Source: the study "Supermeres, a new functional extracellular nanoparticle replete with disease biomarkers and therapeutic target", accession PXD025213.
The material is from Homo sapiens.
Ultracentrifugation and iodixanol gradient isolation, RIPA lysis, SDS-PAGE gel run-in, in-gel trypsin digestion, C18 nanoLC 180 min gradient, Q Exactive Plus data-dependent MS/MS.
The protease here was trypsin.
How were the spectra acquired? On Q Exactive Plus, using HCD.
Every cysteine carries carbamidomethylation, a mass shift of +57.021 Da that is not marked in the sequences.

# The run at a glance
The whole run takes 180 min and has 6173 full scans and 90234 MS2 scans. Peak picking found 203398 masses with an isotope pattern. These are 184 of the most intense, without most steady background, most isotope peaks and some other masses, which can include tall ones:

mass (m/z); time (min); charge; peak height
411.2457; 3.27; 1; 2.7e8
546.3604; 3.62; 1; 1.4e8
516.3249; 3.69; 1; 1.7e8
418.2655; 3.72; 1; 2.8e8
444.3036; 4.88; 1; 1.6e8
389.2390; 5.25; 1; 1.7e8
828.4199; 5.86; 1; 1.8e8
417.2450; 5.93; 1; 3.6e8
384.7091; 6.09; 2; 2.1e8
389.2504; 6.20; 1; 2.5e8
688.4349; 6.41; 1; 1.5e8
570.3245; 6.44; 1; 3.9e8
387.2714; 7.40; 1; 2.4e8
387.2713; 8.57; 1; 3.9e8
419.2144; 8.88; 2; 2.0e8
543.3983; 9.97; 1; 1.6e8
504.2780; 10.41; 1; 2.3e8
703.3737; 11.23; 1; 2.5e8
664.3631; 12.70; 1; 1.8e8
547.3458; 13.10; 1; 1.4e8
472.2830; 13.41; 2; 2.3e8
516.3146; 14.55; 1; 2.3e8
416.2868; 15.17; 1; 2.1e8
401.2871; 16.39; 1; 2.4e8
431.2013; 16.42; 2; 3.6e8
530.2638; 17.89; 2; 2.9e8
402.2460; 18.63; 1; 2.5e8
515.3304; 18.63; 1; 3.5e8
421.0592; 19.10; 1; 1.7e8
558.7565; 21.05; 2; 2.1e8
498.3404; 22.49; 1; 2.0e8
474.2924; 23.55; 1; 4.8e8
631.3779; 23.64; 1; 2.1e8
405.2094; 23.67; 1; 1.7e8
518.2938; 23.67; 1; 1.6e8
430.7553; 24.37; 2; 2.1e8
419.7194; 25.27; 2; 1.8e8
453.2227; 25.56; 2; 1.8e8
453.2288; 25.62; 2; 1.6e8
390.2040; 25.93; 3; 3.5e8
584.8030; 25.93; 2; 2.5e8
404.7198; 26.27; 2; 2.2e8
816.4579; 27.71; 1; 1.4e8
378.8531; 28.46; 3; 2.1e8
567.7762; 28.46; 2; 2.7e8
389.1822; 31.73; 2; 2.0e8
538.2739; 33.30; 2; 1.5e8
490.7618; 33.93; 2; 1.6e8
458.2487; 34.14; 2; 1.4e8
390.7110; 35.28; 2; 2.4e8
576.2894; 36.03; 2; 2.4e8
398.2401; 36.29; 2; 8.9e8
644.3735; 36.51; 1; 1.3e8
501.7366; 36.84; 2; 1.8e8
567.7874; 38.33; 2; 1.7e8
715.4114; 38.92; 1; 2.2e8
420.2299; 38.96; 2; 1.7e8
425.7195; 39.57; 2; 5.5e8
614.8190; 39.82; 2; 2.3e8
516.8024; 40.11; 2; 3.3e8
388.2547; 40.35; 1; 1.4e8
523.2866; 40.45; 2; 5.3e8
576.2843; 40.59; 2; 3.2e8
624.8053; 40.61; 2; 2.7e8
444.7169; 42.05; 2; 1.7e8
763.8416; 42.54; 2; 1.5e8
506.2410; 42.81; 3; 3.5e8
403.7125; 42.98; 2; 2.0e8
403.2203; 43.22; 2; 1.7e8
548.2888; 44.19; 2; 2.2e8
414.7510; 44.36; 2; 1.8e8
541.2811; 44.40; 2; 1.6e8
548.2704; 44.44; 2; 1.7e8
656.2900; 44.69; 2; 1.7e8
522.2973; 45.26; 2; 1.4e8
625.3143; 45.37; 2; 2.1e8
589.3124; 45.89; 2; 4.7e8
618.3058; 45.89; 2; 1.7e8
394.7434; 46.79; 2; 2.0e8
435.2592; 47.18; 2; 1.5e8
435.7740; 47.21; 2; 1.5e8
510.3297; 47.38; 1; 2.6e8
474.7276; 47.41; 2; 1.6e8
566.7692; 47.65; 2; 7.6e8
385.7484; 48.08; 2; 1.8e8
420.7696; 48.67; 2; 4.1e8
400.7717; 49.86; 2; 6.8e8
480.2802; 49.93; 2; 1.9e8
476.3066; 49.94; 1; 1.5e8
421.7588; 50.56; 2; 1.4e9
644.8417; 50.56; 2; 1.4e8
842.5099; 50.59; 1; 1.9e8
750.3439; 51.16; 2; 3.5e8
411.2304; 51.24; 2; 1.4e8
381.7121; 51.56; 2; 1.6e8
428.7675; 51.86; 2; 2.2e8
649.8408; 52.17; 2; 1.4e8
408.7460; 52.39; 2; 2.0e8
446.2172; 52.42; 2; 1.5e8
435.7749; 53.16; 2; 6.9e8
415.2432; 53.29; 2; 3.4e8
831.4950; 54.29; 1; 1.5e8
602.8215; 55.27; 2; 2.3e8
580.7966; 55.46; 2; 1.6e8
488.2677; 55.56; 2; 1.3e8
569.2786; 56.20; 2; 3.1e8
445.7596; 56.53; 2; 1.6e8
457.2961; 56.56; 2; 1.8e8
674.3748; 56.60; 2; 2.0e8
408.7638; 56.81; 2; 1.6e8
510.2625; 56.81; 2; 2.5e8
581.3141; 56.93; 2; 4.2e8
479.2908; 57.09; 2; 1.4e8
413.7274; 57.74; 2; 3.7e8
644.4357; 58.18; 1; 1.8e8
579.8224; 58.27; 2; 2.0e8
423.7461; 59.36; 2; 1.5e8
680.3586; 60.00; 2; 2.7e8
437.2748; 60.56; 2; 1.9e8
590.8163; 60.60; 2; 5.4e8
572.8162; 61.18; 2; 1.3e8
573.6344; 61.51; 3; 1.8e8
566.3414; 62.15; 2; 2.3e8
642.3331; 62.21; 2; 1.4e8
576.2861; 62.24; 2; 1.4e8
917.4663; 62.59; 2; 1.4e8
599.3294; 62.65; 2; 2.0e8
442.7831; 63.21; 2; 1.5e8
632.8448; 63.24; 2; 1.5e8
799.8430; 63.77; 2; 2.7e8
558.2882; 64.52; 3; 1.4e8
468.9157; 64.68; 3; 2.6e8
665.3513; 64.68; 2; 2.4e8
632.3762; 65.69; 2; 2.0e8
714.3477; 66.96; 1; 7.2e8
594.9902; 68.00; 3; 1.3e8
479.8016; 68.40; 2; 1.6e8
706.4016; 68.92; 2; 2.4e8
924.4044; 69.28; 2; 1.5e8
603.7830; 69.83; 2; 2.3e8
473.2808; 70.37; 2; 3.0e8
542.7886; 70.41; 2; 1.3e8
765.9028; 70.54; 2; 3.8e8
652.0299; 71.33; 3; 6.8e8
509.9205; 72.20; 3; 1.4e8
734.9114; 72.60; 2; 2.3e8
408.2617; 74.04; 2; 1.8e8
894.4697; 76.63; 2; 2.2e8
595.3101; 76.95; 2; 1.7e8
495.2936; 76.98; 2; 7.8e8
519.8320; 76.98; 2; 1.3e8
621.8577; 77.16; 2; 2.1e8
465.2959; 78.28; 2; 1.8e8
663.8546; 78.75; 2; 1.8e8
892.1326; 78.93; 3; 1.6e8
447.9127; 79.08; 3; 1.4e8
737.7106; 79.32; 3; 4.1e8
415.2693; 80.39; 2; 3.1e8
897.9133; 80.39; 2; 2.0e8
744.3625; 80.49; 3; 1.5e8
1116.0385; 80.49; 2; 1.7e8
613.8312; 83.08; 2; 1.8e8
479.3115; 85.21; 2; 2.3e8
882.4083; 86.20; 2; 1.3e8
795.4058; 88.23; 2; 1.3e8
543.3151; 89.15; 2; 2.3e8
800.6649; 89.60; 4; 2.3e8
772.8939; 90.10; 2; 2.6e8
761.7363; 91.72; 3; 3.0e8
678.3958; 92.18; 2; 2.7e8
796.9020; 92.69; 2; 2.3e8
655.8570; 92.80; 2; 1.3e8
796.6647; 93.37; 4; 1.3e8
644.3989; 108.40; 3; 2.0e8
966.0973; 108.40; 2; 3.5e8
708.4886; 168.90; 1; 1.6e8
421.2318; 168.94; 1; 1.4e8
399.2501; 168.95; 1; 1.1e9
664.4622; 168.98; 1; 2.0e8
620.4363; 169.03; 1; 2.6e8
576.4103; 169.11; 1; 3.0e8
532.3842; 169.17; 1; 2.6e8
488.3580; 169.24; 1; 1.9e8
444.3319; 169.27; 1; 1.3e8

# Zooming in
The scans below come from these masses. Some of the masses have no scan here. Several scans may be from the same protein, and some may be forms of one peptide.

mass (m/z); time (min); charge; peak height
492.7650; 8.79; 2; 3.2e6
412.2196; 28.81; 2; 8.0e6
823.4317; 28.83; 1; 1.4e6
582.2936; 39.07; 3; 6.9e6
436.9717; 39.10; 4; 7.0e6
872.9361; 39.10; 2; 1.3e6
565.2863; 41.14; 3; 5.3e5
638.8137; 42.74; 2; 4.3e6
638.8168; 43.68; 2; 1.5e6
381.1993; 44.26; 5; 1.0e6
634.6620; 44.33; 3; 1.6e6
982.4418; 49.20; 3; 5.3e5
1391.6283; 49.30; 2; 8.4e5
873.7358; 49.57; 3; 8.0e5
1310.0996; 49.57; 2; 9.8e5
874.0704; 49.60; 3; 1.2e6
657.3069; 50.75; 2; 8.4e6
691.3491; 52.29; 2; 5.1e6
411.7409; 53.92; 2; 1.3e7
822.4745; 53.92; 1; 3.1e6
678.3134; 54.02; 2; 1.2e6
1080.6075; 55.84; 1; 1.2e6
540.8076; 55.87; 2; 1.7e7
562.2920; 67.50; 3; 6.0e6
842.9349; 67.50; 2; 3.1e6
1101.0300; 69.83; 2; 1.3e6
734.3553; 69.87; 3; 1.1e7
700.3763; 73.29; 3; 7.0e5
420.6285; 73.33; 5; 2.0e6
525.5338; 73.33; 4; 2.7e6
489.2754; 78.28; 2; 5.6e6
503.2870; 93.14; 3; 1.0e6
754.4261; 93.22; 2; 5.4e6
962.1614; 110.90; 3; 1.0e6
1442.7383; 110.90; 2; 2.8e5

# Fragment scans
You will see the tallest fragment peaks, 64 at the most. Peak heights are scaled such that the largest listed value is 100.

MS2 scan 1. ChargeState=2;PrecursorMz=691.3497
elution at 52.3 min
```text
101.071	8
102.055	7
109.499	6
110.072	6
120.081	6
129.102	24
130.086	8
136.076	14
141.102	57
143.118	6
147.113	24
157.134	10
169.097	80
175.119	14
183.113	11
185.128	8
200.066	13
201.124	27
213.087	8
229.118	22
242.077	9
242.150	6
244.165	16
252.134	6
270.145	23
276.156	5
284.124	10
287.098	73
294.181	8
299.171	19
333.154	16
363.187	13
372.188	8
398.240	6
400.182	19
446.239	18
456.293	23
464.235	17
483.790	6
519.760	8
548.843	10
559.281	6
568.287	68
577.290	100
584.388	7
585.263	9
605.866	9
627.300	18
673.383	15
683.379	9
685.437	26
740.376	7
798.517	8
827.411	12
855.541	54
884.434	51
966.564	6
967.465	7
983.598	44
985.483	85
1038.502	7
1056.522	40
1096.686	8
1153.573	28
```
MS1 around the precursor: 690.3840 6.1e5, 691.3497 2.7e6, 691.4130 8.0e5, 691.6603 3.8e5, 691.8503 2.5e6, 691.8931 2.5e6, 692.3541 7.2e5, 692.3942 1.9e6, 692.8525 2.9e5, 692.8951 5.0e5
Best candidate: LDPATGSLYTSEK, probability 99%
Source protein: Protocadherin Fat 1 (FAT1, Q14517)
Annotation:
- 147.113: y1
- 276.156: y2
- 363.187: y3
- 464.235: y4
- 627.300: y5
- 740.376: y6
- 827.411: y7
- 884.434: y8
- 985.483: y9
- 1056.522: y10
- 1153.573: y11
- 577.290: y11(2+)
- 229.118: b2
- 129.102: y1-H2O
- 130.086: y1-NH3
- 967.465: y9-H2O
- 1038.502: y10-H2O
- 519.760: y10-H2O(2+)
- 568.287: y11-H2O(2+)
- 201.124: a2
- 141.102: internal PA-CO
- 169.097: internal PA
- 213.087: internal DP
- 252.134: internal PAT-H2O
- 270.145: internal PAT
- 284.124: internal DPA
- 102.055: imm E
- 136.076: imm Y

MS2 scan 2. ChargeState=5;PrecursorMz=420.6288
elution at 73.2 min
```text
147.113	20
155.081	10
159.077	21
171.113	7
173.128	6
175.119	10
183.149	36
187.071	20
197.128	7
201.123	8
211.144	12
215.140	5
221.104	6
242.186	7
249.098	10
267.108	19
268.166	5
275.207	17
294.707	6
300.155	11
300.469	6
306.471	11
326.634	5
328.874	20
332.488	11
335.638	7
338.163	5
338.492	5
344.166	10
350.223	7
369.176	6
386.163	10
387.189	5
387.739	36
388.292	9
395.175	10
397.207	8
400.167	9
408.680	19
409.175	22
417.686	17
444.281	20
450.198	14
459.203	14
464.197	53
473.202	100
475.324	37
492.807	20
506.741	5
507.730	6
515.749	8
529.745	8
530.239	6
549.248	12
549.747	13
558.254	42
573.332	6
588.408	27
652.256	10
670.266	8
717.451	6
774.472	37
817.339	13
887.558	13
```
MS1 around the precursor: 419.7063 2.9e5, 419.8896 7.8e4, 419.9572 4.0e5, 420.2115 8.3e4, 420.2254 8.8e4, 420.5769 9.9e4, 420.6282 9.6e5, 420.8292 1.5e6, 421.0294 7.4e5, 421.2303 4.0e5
Best candidate: EHHEHFQIGPLGEISLKK, probability 99%
Source protein: Protocadherin Fat 1 (FAT1, Q14517)
Annotation:
- 147.113: y1
- 275.207: y2
- 388.292: y3
- 475.324: y4
- 588.408: y5
- 294.707: y5(2+)
- 717.451: y6
- 774.472: y7
- 387.739: y7(2+)
- 887.558: y8
- 444.281: y8(2+)
- 492.807: y9(2+)
- 328.874: y9(3+)
- 267.108: b2
- 670.266: b5
- 335.638: b5(2+)
- 817.339: b6
- 409.175: b6(2+)
- 473.202: b7(2+)
- 529.745: b8(2+)
- 558.254: b9(2+)
- 350.223: y6-H2O(2+)
- 249.098: b2-H2O
- 652.256: b5-H2O
- 326.634: b5-H2O(2+)
- 400.167: b6-H2O(2+)
- 464.197: b7-H2O(2+)
- 549.248: b9-H2O(2+)
- 155.081: internal GP
- 159.077: internal GE-CO
- 171.113: internal IG
- 173.128: internal IS-CO
- 183.149: internal PL-CO
- 187.071: internal GE
- 201.123: internal IS
- 211.144: internal PL
- 242.186: internal LK
- 268.166: internal IGP
- 300.155: internal LGE
- 387.189: internal GEIS
- 397.207: internal PLGE
- 549.747: b9-H2O(2+) iso1

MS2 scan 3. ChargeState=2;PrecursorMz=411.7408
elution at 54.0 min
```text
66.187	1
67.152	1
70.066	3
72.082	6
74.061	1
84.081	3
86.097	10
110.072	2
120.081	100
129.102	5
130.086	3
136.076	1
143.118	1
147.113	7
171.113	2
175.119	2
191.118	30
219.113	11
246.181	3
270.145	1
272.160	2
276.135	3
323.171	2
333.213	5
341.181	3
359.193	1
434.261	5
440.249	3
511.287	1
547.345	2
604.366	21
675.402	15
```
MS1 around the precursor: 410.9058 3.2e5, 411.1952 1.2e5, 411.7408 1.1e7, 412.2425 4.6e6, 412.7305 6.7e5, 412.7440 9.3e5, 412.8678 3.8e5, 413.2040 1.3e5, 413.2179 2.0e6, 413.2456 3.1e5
Best candidate: FAGLTSVK, probability 99%
Source protein: Protocadherin Fat 1 (FAT1, Q14517)
Annotation:
- 147.113: y1
- 246.181: y2
- 333.213: y3
- 434.261: y4
- 547.345: y5
- 604.366: y6
- 675.402: y7
- 219.113: b2
- 276.135: b3
- 129.102: y1-H2O
- 130.086: y1-NH3
- 191.118: a2
- 143.118: internal GL-CO
- 171.113: internal GL
- 272.160: internal GLT
- 359.193: internal GLTS
- 72.082: imm V
- 74.061: imm T
- 84.081: imm K-NH3
- 86.097: imm L/I
- 120.081: imm F

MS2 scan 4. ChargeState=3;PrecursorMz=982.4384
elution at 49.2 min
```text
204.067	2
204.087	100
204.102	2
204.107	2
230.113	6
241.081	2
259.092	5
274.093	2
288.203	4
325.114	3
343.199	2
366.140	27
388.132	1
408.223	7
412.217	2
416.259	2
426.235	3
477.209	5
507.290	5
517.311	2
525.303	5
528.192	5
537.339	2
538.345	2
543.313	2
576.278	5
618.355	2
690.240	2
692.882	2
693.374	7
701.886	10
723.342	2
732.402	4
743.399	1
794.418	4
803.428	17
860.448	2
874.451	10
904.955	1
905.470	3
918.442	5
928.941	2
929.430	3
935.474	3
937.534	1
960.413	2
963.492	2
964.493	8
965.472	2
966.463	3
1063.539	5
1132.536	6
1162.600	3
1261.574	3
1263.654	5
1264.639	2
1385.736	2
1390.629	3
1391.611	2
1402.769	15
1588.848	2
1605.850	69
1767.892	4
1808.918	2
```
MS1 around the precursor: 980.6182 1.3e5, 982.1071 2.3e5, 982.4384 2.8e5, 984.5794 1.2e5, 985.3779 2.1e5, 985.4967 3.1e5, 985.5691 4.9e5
Best candidate: TGALTVQN[Glycan:HexNAc2Hex7]TTQLR picked at isotope +2, probability 90%
Source protein: Protocadherin Fat 1 (FAT1, Q14517)
Annotation:
- 288.203: y2
- 416.259: y3
- 517.311: y4
- 618.355: y5
- 732.402: y6
- 860.448: y7
- 230.113: b3
- 343.199: b4
- 543.313: b6
- 426.235: b5-H2O
- 525.303: b6-H2O
- 204.087: oxonium HexNAc
- 366.140: oxonium HexHexNAc
- 528.192: oxonium Hex2HexNAc
- 701.886: Y0(2+)
- 803.428: Y1(2+)
- 904.955: Y2(2+)
- 1402.769: Y0
- 1605.850: Y1
- 1808.918: Y2

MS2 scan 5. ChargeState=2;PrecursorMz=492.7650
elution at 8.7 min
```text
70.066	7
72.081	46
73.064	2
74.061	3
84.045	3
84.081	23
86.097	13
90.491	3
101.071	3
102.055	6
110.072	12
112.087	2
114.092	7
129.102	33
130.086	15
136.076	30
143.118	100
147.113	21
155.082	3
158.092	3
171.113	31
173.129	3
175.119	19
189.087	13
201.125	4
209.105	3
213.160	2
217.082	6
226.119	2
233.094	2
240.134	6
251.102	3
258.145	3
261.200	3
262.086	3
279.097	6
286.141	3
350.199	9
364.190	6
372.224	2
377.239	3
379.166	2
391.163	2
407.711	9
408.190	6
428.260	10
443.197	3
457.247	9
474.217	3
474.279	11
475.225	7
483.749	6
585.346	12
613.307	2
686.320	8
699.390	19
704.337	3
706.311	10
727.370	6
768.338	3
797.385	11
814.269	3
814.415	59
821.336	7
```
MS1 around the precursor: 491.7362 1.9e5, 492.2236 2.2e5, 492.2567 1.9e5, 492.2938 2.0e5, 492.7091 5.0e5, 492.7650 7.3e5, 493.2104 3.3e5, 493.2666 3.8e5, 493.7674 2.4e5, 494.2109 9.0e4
Best candidate: AVDNGRPQK, probability 99%
Source protein: Protocadherin Fat 1 (FAT1, Q14517) (or a close relative)
Annotation:
- 147.113: y1
- 372.224: y3
- 585.346: y5
- 699.390: y6
- 350.199: y6(2+)
- 814.415: y7
- 407.711: y7(2+)
- 457.247: y8(2+)
- 171.113: b2
- 286.141: b3
- 613.307: b6
- 129.102: y1-H2O
- 130.086: y1-NH3
- 797.385: y7-NH3
- 143.118: a2
- 258.145: a3
- 226.119: internal PQ
- 443.197: internal DNGR
- 70.066: imm P
- 72.081: imm V
- 84.045: imm Q-NH3
- 84.081: imm K-NH3
- 101.071: imm Q
- 112.087: imm R-NH3

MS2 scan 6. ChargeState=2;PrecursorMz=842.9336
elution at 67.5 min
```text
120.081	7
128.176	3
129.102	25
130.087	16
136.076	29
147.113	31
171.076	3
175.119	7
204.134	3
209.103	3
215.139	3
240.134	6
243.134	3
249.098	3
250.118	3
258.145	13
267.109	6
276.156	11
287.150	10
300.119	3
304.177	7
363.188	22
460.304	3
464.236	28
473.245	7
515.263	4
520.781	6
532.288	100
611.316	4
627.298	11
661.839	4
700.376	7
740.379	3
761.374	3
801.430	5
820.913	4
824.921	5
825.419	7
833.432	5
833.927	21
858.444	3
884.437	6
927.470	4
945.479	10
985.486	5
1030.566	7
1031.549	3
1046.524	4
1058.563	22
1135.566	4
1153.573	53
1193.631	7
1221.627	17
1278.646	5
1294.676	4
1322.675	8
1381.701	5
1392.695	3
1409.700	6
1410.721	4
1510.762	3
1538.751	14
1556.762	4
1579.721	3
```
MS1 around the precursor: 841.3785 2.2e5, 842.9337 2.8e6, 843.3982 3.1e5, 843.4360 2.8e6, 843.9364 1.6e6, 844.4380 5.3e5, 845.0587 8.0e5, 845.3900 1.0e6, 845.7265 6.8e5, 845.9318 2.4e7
Against scan 1, the neutral mass is about 303.17 Da heavier. The peaks in common include scan 1's y2, y3, y4, y5, y6, y8, y9 and y11. Moved by the same mass: that scan's b2 to 532.288 (b4 here).
Best candidate: FRLDPATGSLYTSEK, probability 99%
Source protein: Protocadherin Fat 1 (FAT1, Q14517)
Annotation:
- 147.113: y1
- 276.156: y2
- 363.188: y3
- 464.236: y4
- 627.298: y5
- 740.379: y6
- 884.437: y8
- 985.486: y9
- 1153.573: y11
- 304.177: b2
- 532.288: b4
- 700.376: b6
- 801.430: b7
- 858.444: b8
- 945.479: b9
- 473.245: b9(2+)
- 1058.563: b10
- 1221.627: b11
- 611.316: b11(2+)
- 1322.675: b12
- 661.839: b12(2+)
- 1409.700: b13
- 1538.751: b14
- 129.102: y1-H2O
- 130.087: y1-NH3
- 258.145: y2-H2O
- 1135.566: y11-H2O
- 287.150: b2-NH3
- 515.263: b4-NH3
- 927.470: b9-H2O
- 520.781: b10-H2O(2+)
- 1030.566: a10
- 1193.631: a11
- 1294.676: a12
- 1510.762: a14
- 833.927: precursor-H2O(2+)
- 120.081: imm F
- 136.076: imm Y

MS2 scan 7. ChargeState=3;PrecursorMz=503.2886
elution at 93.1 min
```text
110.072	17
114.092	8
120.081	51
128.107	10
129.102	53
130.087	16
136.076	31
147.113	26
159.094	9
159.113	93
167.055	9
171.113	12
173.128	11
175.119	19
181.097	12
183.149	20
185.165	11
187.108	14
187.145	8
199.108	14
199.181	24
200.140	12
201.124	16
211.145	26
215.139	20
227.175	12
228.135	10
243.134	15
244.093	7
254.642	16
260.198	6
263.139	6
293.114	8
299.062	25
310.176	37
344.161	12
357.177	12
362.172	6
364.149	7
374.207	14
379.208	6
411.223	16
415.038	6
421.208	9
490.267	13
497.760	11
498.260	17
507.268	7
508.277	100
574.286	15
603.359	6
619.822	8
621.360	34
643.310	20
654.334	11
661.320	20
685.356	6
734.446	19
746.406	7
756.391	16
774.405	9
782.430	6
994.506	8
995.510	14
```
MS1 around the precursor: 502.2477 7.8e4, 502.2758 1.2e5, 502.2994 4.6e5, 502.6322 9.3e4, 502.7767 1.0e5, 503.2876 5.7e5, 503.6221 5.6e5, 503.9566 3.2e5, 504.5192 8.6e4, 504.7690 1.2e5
Best candidate: PLYEASLLLPTYK, probability 99%
Source protein: Protocadherin Fat 1 (FAT1, Q14517)
Annotation:
- 147.113: y1
- 310.176: y2
- 411.223: y3
- 508.277: y4
- 254.642: y4(2+)
- 621.360: y5
- 734.446: y6
- 211.145: b2
- 374.207: b3
- 574.286: b5
- 661.320: b6
- 774.405: b7
- 129.102: y1-H2O
- 130.087: y1-NH3
- 490.267: y4-H2O
- 643.310: b6-H2O
- 756.391: b7-H2O
- 183.149: a2
- 746.406: a7
- 171.113: internal PT-CO
- 173.128: internal SL-CO
- 181.097: internal PT-H2O
- 199.108: internal PT
- 199.181: internal LL-CO
- 201.124: internal SL
- 227.175: internal LL
- 293.114: internal YE
- 344.161: internal PTY-H2O
- 362.172: internal PTY
- 364.149: internal YEA
- 136.076: imm Y

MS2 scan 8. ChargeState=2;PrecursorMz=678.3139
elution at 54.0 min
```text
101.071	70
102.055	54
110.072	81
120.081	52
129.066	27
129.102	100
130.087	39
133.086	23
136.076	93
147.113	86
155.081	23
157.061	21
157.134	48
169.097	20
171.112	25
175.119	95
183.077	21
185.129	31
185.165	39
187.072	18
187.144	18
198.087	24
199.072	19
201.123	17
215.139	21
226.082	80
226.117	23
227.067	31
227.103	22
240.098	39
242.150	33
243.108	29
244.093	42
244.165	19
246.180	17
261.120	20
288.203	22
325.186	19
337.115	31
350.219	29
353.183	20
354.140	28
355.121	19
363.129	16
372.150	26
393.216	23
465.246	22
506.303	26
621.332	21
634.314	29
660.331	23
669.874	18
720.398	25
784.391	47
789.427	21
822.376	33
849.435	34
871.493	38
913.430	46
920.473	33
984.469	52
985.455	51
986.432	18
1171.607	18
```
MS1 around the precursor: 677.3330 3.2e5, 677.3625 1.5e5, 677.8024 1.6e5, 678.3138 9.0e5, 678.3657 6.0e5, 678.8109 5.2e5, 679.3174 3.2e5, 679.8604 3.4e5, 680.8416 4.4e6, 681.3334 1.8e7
Best candidate: [Acetyl]-SNQAEYDLM[Oxidation]VK, probability 75%
Source protein: Protocadherin Fat 1 (FAT1, Q14517), if the peptide is right
Annotation:
- 147.113: y1
- 246.180: y2
- 393.216: y3
- 506.303: y4
- 621.332: y5
- 784.391: y6
- 913.430: y7
- 984.469: y8
- 244.093: b2
- 372.150: b3
- 129.102: y1-H2O
- 130.087: y1-NH3
- 849.435: y7-CH4SO
- 920.473: y8-CH4SO
- 226.082: b2-H2O
- 227.067: b2-NH3
- 354.140: b3-H2O
- 355.121: b3-NH3
- 102.055: a1
- 101.071: imm Q
- 136.076: imm Y

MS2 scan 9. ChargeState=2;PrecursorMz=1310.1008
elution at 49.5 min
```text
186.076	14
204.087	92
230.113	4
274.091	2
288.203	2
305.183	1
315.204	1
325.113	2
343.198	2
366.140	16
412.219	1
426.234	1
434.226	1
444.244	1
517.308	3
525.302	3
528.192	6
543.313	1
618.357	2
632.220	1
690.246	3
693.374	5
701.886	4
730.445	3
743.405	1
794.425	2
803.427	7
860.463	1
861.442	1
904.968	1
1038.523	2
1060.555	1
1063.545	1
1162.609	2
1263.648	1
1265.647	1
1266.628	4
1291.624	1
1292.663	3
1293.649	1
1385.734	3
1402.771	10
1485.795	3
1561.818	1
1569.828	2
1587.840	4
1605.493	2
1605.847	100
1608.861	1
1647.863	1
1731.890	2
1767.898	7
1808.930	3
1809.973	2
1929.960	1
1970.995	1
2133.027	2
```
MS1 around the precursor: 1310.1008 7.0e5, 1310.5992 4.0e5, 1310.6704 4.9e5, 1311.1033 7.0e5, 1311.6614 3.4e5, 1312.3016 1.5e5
Best candidate: TGALTVQN[Glycan:HexNAc2Hex5]TTQLR, probability 90%
Source protein: Protocadherin Fat 1 (FAT1, Q14517)
Annotation:
- 288.203: y2
- 517.308: y4
- 618.357: y5
- 860.463: y7
- 230.113: b3
- 343.198: b4
- 444.244: b5
- 543.313: b6
- 426.234: b5-H2O
- 525.302: b6-H2O
- 315.204: a4
- 186.076: oxonium HexNAc-H2O
- 204.087: oxonium HexNAc
- 366.140: oxonium HexHexNAc
- 528.192: oxonium Hex2HexNAc
- 701.886: Y0(2+)
- 803.427: Y1(2+)
- 904.968: Y2(2+)
- 1402.771: Y0
- 1605.847: Y1
- 1808.930: Y2
- 2133.027: Y4

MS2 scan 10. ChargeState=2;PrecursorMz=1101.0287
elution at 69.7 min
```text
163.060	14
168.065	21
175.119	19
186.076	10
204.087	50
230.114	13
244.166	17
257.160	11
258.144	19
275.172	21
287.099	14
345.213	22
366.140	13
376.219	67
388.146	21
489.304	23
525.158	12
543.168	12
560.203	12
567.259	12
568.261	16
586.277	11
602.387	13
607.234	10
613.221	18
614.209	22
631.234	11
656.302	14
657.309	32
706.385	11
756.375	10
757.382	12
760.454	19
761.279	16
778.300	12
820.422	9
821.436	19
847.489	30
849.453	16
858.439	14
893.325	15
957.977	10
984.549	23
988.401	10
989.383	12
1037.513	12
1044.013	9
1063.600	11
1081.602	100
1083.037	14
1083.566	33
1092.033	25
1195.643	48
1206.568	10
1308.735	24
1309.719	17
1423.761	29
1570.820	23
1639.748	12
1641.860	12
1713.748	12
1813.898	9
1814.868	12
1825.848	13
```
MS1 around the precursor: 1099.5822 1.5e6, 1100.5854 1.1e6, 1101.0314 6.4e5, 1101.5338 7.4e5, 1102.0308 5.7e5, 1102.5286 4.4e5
Best candidate: DGNTGDAFDINPHSGTIITQK, probability 99%
Source protein: Protocadherin Fat 1 (FAT1, Q14517)
Annotation:
- 275.172: y2
- 376.219: y3
- 489.304: y4
- 602.387: y5
- 760.454: y7
- 847.489: y8
- 984.549: y9
- 1081.602: y10
- 1195.643: y11
- 1308.735: y12
- 1423.761: y13
- 1570.820: y14
- 1641.860: y15
- 821.436: y15(2+)
- 1813.898: y17
- 957.977: y18(2+)
- 287.099: b3
- 388.146: b4
- 631.234: b7
- 778.300: b8
- 893.325: b9
- 1825.848: b18
- 257.160: y2-H2O
- 258.144: y2-NH3
- 543.168: b6-NH3
- 613.221: b7-H2O
- 614.209: b7-NH3
- 761.279: b8-NH3
- 988.401: b10-H2O
- 989.383: b10-NH3
- 230.114: internal TQ

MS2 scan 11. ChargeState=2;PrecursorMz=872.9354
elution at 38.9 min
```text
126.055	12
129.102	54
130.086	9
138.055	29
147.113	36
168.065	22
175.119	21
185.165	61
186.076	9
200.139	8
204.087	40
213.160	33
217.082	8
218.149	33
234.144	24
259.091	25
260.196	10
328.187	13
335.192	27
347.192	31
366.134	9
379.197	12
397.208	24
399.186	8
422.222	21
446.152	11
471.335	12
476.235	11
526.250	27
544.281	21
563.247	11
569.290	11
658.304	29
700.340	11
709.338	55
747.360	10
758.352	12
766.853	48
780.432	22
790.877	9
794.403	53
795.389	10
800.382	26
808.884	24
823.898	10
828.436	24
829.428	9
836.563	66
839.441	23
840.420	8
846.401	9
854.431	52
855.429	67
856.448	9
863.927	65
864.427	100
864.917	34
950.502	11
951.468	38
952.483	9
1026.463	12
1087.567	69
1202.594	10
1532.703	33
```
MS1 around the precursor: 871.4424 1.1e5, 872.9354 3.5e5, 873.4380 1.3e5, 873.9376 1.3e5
Best candidate: VIDTNDHRPQFSTSK, probability 99%
Source protein: Protocadherin Fat 1 (FAT1, Q14517)
Annotation:
- 147.113: y1
- 234.144: y2
- 335.192: y3
- 422.222: y4
- 569.290: y5
- 794.403: y7
- 950.502: y8
- 1087.567: y9
- 544.281: y9(2+)
- 1202.594: y10
- 709.338: y12(2+)
- 1532.703: y13
- 766.853: y13(2+)
- 213.160: b2
- 328.187: b3
- 658.304: b6
- 951.468: b8
- 476.235: b8(2+)
- 129.102: y1-H2O
- 130.086: y1-NH3
- 700.340: y12-H2O(2+)
- 758.352: y13-NH3(2+)
- 526.250: b5-NH3
- 747.360: b13-H2O(2+)
- 790.877: b14-H2O(2+)
- 185.165: a2
- 863.927: precursor-H2O(2+)
- 864.427: precursor-NH3(2+)
- 217.082: internal DT
- 446.152: internal DTND

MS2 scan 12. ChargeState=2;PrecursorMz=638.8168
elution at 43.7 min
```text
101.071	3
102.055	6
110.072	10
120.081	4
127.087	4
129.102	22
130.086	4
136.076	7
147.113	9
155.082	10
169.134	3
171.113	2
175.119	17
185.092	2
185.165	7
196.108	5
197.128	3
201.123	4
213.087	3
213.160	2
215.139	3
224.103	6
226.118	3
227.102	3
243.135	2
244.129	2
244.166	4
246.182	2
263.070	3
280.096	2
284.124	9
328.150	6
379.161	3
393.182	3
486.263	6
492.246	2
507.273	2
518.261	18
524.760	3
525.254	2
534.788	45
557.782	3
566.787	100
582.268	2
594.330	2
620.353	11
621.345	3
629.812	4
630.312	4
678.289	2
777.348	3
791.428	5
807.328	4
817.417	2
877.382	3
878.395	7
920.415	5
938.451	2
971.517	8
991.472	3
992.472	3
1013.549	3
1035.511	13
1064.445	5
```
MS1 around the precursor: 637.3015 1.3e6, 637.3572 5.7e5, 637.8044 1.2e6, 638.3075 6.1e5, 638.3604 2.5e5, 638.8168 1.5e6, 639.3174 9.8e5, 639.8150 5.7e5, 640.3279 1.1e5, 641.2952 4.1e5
Best candidate: GSPPM[Oxidation]SEITSVR, probability 90%
Source protein: Protocadherin Fat 1 (FAT1, Q14517)
Annotation:
- 175.119: y1
- 791.428: y7
- 1035.511: y9
- 518.261: y9(2+)
- 566.787: y10(2+)
- 971.517: y9-CH4SO
- 486.263: y9-CH4SO(2+)
- 534.788: y10-CH4SO(2+)
- 557.782: y10-H2O(2+)
- 224.103: b3-H2O
- 629.812: precursor-H2O(2+)
- 102.055: imm E
- 630.312: precursor-H2O(2+) iso1

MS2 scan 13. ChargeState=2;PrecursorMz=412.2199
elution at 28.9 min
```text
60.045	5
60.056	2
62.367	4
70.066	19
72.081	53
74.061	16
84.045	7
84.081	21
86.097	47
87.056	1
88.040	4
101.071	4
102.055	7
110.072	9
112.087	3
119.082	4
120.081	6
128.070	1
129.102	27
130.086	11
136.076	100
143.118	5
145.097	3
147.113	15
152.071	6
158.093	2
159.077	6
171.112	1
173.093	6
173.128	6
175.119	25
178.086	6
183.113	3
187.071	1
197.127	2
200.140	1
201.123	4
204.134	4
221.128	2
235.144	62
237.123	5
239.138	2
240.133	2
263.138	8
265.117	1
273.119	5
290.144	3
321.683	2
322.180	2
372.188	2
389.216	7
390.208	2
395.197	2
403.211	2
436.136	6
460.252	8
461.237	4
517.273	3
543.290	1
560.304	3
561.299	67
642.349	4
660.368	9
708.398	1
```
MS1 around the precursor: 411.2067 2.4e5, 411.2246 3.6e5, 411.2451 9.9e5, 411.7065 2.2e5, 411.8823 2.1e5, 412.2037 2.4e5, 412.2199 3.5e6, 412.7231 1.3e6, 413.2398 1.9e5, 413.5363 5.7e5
Best candidate: YVTAVDR, probability 99%
Source protein: Protocadherin Fat 1 (FAT1, Q14517)
Annotation:
- 175.119: y1
- 290.144: y2
- 389.216: y3
- 460.252: y4
- 561.299: y5
- 660.368: y6
- 263.138: b2
- 158.093: y1-NH3
- 273.119: y2-NH3
- 372.188: y3-NH3
- 543.290: y5-H2O
- 642.349: y6-H2O
- 321.683: y6-H2O(2+)
- 235.144: a2
- 403.211: precursor-H2O(2+)
- 143.118: internal AV-CO
- 145.097: internal TA-CO
- 171.112: internal AV
- 173.093: internal TA
- 173.128: internal VT-CO
- 183.113: internal VT-H2O
- 201.123: internal VT
- 72.081: imm V
- 74.061: imm T
- 88.040: imm D
- 112.087: imm R-NH3
- 136.076: imm Y

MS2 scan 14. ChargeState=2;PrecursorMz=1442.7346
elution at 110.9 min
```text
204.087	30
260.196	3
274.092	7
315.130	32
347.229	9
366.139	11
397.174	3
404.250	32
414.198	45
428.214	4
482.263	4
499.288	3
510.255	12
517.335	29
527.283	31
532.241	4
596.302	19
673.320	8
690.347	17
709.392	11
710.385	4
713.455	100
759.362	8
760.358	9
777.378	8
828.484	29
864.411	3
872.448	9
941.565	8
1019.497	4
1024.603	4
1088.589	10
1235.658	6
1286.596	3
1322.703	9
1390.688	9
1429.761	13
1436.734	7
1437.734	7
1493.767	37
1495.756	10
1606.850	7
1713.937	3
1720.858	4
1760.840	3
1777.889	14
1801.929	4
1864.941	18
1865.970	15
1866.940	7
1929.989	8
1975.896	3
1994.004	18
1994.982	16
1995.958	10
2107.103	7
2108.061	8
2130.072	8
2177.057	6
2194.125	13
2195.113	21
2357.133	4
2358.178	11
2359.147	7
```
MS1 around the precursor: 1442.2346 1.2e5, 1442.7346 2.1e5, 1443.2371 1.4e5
Best candidate: NAEVLYSIESGNIGNSFM[Oxidation]IDPVLGSIK picked at isotope +1, probability 99%
Source protein: Protocadherin Fat 1 (FAT1, Q14517)
Annotation:
- 260.196: y2
- 347.229: y3
- 404.250: y4
- 517.335: y5
- 713.455: y7
- 828.484: y8
- 941.565: y9
- 1088.589: y10
- 1235.658: y11
- 1322.703: y12
- 1436.734: y13
- 1493.767: y14
- 1606.850: y15
- 1777.889: y17
- 1864.941: y18
- 1994.004: y19
- 2107.103: y20
- 2194.125: y21
- 2357.133: y22
- 315.130: b3
- 414.198: b4
- 527.283: b5
- 690.347: b6
- 777.378: b7
- 1019.497: b9
- 1390.688: b13
- 1024.603: y10-CH4SO
- 1429.761: y14-CH4SO
- 1929.989: y19-CH4SO
- 2177.057: y21-NH3
- 397.174: b4-NH3
- 510.255: b5-NH3
- 673.320: b6-NH3
- 759.362: b7-H2O
- 760.358: b7-NH3
- 872.448: b8-H2O
- 499.288: a5
- 1437.734: y13 iso1
- 2195.113: y21 iso1

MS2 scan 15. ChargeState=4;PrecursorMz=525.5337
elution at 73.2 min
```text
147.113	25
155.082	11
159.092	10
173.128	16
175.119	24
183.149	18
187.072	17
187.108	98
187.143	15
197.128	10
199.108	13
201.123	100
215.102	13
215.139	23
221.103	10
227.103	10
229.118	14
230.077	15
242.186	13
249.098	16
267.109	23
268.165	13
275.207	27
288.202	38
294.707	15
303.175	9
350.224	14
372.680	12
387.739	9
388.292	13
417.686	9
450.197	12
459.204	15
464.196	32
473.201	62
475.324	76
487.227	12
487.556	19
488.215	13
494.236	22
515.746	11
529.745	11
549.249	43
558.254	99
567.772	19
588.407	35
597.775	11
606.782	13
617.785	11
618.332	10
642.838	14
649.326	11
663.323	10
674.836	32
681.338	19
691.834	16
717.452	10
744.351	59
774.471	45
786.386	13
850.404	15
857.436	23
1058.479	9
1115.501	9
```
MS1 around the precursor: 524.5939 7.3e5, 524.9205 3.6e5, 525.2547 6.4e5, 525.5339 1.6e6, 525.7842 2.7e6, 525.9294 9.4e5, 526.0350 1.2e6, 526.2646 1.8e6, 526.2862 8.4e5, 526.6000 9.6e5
The same neutral mass as scan 2, in a different charge state and at about the same time. Recurring here: scan 2's y2, y3, y4, y5, y5(2+), y6, y7 and y7(2+).
Best candidate: EHHEHFQIGPLGEISLKK, probability 99%
Source protein: Protocadherin Fat 1 (FAT1, Q14517)
Annotation:
- 147.113: y1
- 275.207: y2
- 388.292: y3
- 475.324: y4
- 588.407: y5
- 294.707: y5(2+)
- 717.452: y6
- 774.471: y7
- 387.739: y7(2+)
- 267.109: b2
- 473.201: b7(2+)
- 1058.479: b8
- 529.745: b8(2+)
- 1115.501: b9
- 558.254: b9(2+)
- 606.782: b10(2+)
- 663.323: b11(2+)
- 691.834: b12(2+)
- 350.224: y6-H2O(2+)
- 249.098: b2-H2O
- 464.196: b7-H2O(2+)
- 549.249: b9-H2O(2+)
- 597.775: b10-H2O(2+)
- 155.082: internal GP
- 173.128: internal IS-CO
- 187.072: internal GE
- 201.123: internal IS
- 242.186: internal LK
- 268.165: internal IGP

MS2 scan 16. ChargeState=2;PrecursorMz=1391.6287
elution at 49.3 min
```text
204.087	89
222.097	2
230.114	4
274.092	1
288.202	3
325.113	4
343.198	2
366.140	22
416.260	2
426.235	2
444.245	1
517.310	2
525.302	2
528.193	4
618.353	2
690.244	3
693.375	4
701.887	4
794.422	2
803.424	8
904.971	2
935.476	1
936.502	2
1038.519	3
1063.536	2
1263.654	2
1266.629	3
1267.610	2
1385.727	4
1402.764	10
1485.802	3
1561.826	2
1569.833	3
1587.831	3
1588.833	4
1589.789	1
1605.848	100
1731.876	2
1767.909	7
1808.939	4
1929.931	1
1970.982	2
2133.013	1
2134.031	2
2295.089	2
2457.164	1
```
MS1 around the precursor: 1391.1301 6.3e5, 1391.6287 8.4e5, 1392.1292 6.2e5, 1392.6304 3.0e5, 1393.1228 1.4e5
Best candidate: TGALTVQN[Glycan:HexNAc2Hex6]TTQLR picked at isotope +1, probability 90%
Source protein: Protocadherin Fat 1 (FAT1, Q14517)
Annotation:
- 288.202: y2
- 416.260: y3
- 517.310: y4
- 618.353: y5
- 230.114: b3
- 343.198: b4
- 444.245: b5
- 426.235: b5-H2O
- 525.302: b6-H2O
- 204.087: oxonium HexNAc
- 366.140: oxonium HexHexNAc
- 528.193: oxonium Hex2HexNAc
- 701.887: Y0(2+)
- 803.424: Y1(2+)
- 904.971: Y2(2+)
- 1402.764: Y0
- 1605.848: Y1
- 1808.939: Y2
- 1970.982: Y3
- 2133.013: Y4
- 2295.089: Y5
- 2134.031: Y4 iso1

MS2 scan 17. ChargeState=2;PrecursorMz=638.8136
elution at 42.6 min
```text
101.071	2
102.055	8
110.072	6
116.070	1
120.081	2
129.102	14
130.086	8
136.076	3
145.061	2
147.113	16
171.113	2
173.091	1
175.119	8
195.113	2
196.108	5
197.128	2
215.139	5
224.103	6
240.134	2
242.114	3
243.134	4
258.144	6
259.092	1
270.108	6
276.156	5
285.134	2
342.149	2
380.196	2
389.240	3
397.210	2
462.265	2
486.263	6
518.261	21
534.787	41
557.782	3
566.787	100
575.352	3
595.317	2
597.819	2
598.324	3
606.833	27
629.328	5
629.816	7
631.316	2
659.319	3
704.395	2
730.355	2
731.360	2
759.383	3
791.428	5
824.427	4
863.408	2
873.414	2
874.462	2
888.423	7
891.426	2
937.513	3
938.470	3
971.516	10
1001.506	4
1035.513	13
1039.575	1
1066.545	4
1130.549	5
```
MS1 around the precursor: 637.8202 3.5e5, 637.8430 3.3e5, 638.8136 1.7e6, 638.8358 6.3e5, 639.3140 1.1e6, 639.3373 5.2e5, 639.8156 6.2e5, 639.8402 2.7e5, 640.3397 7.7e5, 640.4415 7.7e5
The same precursor as scan 12. The peaks in common include scan 12's y1, y7, y9, y9(2+) and y10(2+).
Best candidate: GSPPM[Oxidation]SEITSVR, probability 99%
Source protein: Protocadherin Fat 1 (FAT1, Q14517)
Annotation:
- 175.119: y1
- 462.265: y4
- 575.352: y5
- 704.395: y6
- 791.428: y7
- 938.470: y8
- 1035.513: y9
- 518.261: y9(2+)
- 566.787: y10(2+)
- 145.061: b2
- 242.114: b3
- 874.462: y8-CH4SO
- 971.516: y9-CH4SO
- 486.263: y9-CH4SO(2+)
- 534.787: y10-CH4SO(2+)
- 557.782: y10-H2O(2+)
- 224.103: b3-H2O
- 195.113: internal PP
- 197.128: internal IT-H2O
- 215.139: internal IT
- 243.134: internal EI
- 342.149: internal PPM[Oxidation]
- 102.055: imm E

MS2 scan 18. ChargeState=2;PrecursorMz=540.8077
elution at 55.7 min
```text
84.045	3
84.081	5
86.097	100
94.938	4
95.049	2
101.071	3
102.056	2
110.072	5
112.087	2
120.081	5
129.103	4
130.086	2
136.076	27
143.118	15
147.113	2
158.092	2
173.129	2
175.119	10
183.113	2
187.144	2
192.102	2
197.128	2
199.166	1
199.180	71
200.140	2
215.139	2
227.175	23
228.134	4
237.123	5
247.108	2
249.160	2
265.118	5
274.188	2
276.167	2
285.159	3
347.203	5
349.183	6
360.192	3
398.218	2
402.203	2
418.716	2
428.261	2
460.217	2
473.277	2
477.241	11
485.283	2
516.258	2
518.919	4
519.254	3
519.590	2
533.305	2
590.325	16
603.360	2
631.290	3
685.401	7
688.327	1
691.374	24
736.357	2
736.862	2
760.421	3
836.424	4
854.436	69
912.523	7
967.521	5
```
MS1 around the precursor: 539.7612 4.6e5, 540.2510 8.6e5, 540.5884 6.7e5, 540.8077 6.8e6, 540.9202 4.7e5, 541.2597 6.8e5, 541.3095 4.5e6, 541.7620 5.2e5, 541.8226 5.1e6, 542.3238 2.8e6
Best candidate: LIYTLQSSR, probability 99%
Source protein: Protocadherin Fat 1 (FAT1, Q14517)
Annotation:
- 175.119: y1
- 349.183: y3
- 477.241: y4
- 590.325: y5
- 691.374: y6
- 854.436: y7
- 967.521: y8
- 227.175: b2
- 158.092: y1-NH3
- 460.217: y4-NH3
- 836.424: y7-H2O
- 418.716: y7-H2O(2+)
- 473.277: b4-H2O
- 199.180: a2
- 187.144: internal TL-CO
- 197.128: internal TL-H2O
- 215.139: internal TL
- 237.123: internal YT-CO
- 247.108: internal YT-H2O
- 265.118: internal YT
- 84.045: imm Q-NH3
- 86.097: imm L/I
- 101.071: imm Q
- 112.087: imm R-NH3
- 136.076: imm Y

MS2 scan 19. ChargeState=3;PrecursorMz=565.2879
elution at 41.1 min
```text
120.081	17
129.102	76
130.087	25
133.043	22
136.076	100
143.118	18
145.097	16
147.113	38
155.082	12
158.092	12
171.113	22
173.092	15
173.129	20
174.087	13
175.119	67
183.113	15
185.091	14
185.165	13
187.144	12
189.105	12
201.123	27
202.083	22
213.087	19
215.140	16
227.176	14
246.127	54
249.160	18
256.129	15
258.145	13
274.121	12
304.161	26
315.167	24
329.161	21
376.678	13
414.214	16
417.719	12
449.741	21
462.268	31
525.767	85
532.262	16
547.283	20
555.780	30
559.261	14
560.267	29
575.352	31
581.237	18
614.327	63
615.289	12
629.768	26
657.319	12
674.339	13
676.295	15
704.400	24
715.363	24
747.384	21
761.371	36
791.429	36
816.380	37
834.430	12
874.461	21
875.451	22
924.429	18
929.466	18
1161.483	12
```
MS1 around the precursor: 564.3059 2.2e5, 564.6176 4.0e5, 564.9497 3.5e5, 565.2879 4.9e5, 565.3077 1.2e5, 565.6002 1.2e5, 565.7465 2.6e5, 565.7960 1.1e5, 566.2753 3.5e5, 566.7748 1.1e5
Best candidate: ATDKGSPPM[Oxidation]SEITSVR picked at isotope +2, probability 99%
Source protein: Protocadherin Fat 1 (FAT1, Q14517)
Annotation:
- 175.119: y1
- 462.268: y4
- 575.352: y5
- 704.400: y6
- 791.429: y7
- 173.092: b2
- 560.267: b6
- 657.319: b7
- 329.161: b7(2+)
- 158.092: y1-NH3
- 874.461: y8-CH4SO
- 155.082: b2-H2O
- 145.097: a2

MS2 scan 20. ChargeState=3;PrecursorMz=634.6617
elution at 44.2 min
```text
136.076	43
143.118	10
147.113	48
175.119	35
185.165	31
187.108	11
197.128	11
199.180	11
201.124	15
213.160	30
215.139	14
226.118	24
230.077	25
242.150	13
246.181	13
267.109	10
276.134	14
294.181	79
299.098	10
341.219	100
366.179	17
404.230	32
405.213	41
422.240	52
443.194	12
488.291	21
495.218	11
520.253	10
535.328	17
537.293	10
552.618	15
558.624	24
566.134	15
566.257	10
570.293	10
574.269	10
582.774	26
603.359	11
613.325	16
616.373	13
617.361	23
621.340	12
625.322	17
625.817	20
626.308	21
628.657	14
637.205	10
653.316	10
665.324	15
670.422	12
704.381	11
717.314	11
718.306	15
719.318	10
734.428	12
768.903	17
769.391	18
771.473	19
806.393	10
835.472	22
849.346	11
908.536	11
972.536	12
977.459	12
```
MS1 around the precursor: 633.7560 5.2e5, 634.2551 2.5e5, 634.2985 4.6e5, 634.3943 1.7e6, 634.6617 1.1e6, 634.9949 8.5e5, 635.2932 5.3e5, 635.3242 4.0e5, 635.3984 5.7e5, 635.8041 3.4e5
Best candidate: LDHEAVHQHTLTVM[Oxidation]VR, probability 99%
Source protein: Protocadherin Fat 1 (FAT1, Q14517)
Annotation:
- 175.119: y1
- 621.340: y5
- 734.428: y6
- 835.472: y7
- 972.536: y8
- 704.381: y12(2+)
- 768.903: y13(2+)
- 558.624: y14(3+)
- 366.179: b3
- 495.218: b4
- 566.257: b5
- 665.324: b6
- 670.422: y6-CH4SO
- 771.473: y7-CH4SO
- 908.536: y8-CH4SO
- 201.124: a2
- 613.325: precursor-CH4SO(3+)
- 628.657: precursor-H2O(3+)

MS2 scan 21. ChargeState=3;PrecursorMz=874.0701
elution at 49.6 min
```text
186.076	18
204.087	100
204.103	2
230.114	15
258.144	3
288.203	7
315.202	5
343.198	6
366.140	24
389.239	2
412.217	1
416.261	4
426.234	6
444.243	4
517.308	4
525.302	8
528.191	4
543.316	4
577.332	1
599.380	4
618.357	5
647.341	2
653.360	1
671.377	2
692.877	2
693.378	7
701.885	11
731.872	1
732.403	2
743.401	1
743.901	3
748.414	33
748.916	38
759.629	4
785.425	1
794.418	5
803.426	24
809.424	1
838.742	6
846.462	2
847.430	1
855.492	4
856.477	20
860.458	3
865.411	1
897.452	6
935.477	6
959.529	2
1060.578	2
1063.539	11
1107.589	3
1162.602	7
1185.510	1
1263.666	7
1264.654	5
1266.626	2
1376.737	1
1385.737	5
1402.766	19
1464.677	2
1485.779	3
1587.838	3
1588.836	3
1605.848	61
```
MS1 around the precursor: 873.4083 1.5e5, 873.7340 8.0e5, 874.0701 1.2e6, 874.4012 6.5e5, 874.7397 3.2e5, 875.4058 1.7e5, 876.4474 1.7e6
Best candidate: TGALTVQN[Glycan:HexNAc2Hex5]TTQLR picked at isotope +1, probability 90%
Source protein: Protocadherin Fat 1 (FAT1, Q14517)
Annotation:
- 288.203: y2
- 416.261: y3
- 517.308: y4
- 618.357: y5
- 732.403: y6
- 860.458: y7
- 959.529: y8
- 1060.578: y9
- 230.114: b3
- 343.198: b4
- 444.243: b5
- 543.316: b6
- 671.377: b7
- 785.425: b8
- 426.234: b5-H2O
- 525.302: b6-H2O
- 653.360: b7-H2O
- 315.202: a4
- 186.076: oxonium HexNAc-H2O
- 204.087: oxonium HexNAc
- 366.140: oxonium HexHexNAc
- 528.191: oxonium Hex2HexNAc
- 701.885: Y0(2+)
- 803.426: Y1(2+)
- 1402.766: Y0
- 1605.848: Y1

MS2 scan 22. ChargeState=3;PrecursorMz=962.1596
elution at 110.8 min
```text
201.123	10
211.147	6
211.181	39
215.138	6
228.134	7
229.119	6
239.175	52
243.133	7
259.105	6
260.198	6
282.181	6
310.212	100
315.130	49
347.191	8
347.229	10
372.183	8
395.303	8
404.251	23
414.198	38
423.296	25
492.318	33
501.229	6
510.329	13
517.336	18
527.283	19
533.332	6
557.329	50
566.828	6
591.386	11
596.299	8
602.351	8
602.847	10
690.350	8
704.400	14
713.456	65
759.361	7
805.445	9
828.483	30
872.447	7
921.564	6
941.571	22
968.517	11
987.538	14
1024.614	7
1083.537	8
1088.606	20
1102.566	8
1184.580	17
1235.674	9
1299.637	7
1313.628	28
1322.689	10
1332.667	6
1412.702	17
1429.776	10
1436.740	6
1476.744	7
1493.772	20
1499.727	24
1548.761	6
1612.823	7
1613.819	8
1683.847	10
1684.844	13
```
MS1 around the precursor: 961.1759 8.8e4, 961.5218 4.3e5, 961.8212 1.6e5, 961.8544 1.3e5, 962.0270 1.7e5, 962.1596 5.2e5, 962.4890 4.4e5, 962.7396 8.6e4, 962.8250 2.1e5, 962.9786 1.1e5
Best candidate: NAEVLYSIESGNIGNSFM[Oxidation]IDPVLGSIK picked at isotope +1, probability 90% / NAEVLYSIESGN[Deamidated]IGNSFM[Oxidation]IDPVLGSIK, probability 10%
Source protein: Protocadherin Fat 1 (FAT1, Q14517)
Annotation (best match):
- 260.198: y2
- 347.229: y3
- 404.251: y4
- 517.336: y5
- 713.456: y7
- 828.483: y8
- 941.571: y9
- 1088.606: y10
- 1235.674: y11
- 1322.689: y12
- 1436.740: y13
- 1493.772: y14
- 315.130: b3
- 414.198: b4
- 527.283: b5
- 690.350: b6
- 1429.776: y14-CH4SO
- 1476.744: y14-NH3
- 759.361: b7-H2O
- 872.447: b8-H2O
- 259.105: internal SGN
- 310.212: internal PVL

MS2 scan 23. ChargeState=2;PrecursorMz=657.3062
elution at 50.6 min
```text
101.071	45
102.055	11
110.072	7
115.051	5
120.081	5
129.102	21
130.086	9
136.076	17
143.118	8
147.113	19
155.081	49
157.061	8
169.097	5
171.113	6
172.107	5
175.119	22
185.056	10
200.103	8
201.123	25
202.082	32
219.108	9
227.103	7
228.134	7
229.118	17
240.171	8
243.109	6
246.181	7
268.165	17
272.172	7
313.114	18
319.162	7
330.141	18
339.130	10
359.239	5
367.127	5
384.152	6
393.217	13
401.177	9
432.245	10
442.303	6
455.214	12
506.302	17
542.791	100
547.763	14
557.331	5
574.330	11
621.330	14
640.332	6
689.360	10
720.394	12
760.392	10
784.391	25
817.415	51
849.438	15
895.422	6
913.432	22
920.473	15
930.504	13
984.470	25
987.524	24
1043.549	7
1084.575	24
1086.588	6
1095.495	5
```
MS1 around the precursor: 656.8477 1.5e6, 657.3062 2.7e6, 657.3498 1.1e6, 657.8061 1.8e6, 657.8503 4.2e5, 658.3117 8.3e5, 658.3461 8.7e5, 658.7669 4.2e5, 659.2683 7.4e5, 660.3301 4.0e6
Best candidate: SNQAEYDLM[Oxidation]VK, probability 99%
Source protein: Protocadherin Fat 1 (FAT1, Q14517)
Annotation:
- 147.113: y1
- 246.181: y2
- 393.217: y3
- 506.302: y4
- 621.330: y5
- 784.391: y6
- 913.432: y7
- 984.470: y8
- 202.082: b2
- 330.141: b3
- 401.177: b4
- 129.102: y1-H2O
- 130.086: y1-NH3
- 442.303: y4-CH4SO
- 557.331: y5-CH4SO
- 720.394: y6-CH4SO
- 849.438: y7-CH4SO
- 895.422: y7-H2O
- 920.473: y8-CH4SO
- 1095.495: y9-NH3
- 547.763: y9-H2O(2+)
- 185.056: b2-NH3
- 313.114: b3-NH3
- 384.152: b4-NH3
- 101.071: imm Q
- 102.055: imm E
- 136.076: imm Y

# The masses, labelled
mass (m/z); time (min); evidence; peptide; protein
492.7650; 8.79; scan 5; AVDNGRPQK; FAT1 (or a close relative)
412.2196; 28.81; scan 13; YVTAVDR; FAT1
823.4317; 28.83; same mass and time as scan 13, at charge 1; YVTAVDR; FAT1
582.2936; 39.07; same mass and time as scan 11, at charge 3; VIDTNDHRPQFSTSK; FAT1
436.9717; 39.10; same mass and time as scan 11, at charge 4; VIDTNDHRPQFSTSK; FAT1
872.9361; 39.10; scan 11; VIDTNDHRPQFSTSK; FAT1
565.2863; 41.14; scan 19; ATDKGSPPM[Oxidation]SEITSVR picked at isotope +2; FAT1
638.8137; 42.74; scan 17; GSPPM[Oxidation]SEITSVR; FAT1
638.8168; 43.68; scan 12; GSPPM[Oxidation]SEITSVR; FAT1
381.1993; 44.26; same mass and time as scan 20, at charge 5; LDHEAVHQHTLTVM[Oxidation]VR; FAT1
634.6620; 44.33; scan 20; LDHEAVHQHTLTVM[Oxidation]VR; FAT1
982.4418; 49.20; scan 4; TGALTVQN[Glycan:HexNAc2Hex7]TTQLR picked at isotope +2; FAT1
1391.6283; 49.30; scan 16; TGALTVQN[Glycan:HexNAc2Hex6]TTQLR picked at isotope +1; FAT1
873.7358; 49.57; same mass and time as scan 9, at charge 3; TGALTVQN[Glycan:HexNAc2Hex5]TTQLR; FAT1
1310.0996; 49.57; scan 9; TGALTVQN[Glycan:HexNAc2Hex5]TTQLR; FAT1
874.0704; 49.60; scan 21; TGALTVQN[Glycan:HexNAc2Hex5]TTQLR picked at isotope +1; FAT1
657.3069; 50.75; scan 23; SNQAEYDLM[Oxidation]VK; FAT1
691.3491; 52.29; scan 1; LDPATGSLYTSEK; FAT1
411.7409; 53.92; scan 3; FAGLTSVK; FAT1
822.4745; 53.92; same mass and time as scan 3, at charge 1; FAGLTSVK; FAT1
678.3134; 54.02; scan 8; [Acetyl]-SNQAEYDLM[Oxidation]VK (uncertain); FAT1, if the peptide is right
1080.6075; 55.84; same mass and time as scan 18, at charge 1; LIYTLQSSR; FAT1
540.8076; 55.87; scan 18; LIYTLQSSR; FAT1
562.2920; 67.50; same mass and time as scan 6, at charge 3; FRLDPATGSLYTSEK; FAT1
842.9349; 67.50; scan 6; FRLDPATGSLYTSEK; FAT1
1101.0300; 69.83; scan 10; DGNTGDAFDINPHSGTIITQK; FAT1
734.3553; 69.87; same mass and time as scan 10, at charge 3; DGNTGDAFDINPHSGTIITQK; FAT1
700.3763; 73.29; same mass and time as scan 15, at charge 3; EHHEHFQIGPLGEISLKK; FAT1
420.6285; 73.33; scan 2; EHHEHFQIGPLGEISLKK; FAT1
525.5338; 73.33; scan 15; EHHEHFQIGPLGEISLKK; FAT1
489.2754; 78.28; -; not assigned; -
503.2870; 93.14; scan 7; PLYEASLLLPTYK; FAT1
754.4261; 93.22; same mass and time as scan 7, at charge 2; PLYEASLLLPTYK; FAT1
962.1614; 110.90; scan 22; NAEVLYSIESGNIGNSFM[Oxidation]IDPVLGSIK picked at isotope +1; FAT1
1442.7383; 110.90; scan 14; NAEVLYSIESGNIGNSFM[Oxidation]IDPVLGSIK picked at isotope +1; FAT1

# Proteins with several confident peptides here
- Scans 1, 2, 3, 4, 5, 6, 7, 9, 10, 11, 12, 13, 14, 15, 16, 17, 18, 19, 20, 21, 22 and 23: 16 peptides of Protocadherin Fat 1 (FAT1, Q14517). These scans cover residues 1327-1335, 1446-1460, 1489-1497, 1505-1535, 1594-1620, 1628-1654, 1703-1723, 1882-1894, 1933-1945, 1959-1966, 2102-2108 and 2122-2139 of its 4588 residues. 1 of the peptides could also come from a close relative. Scan 8 may belong here too.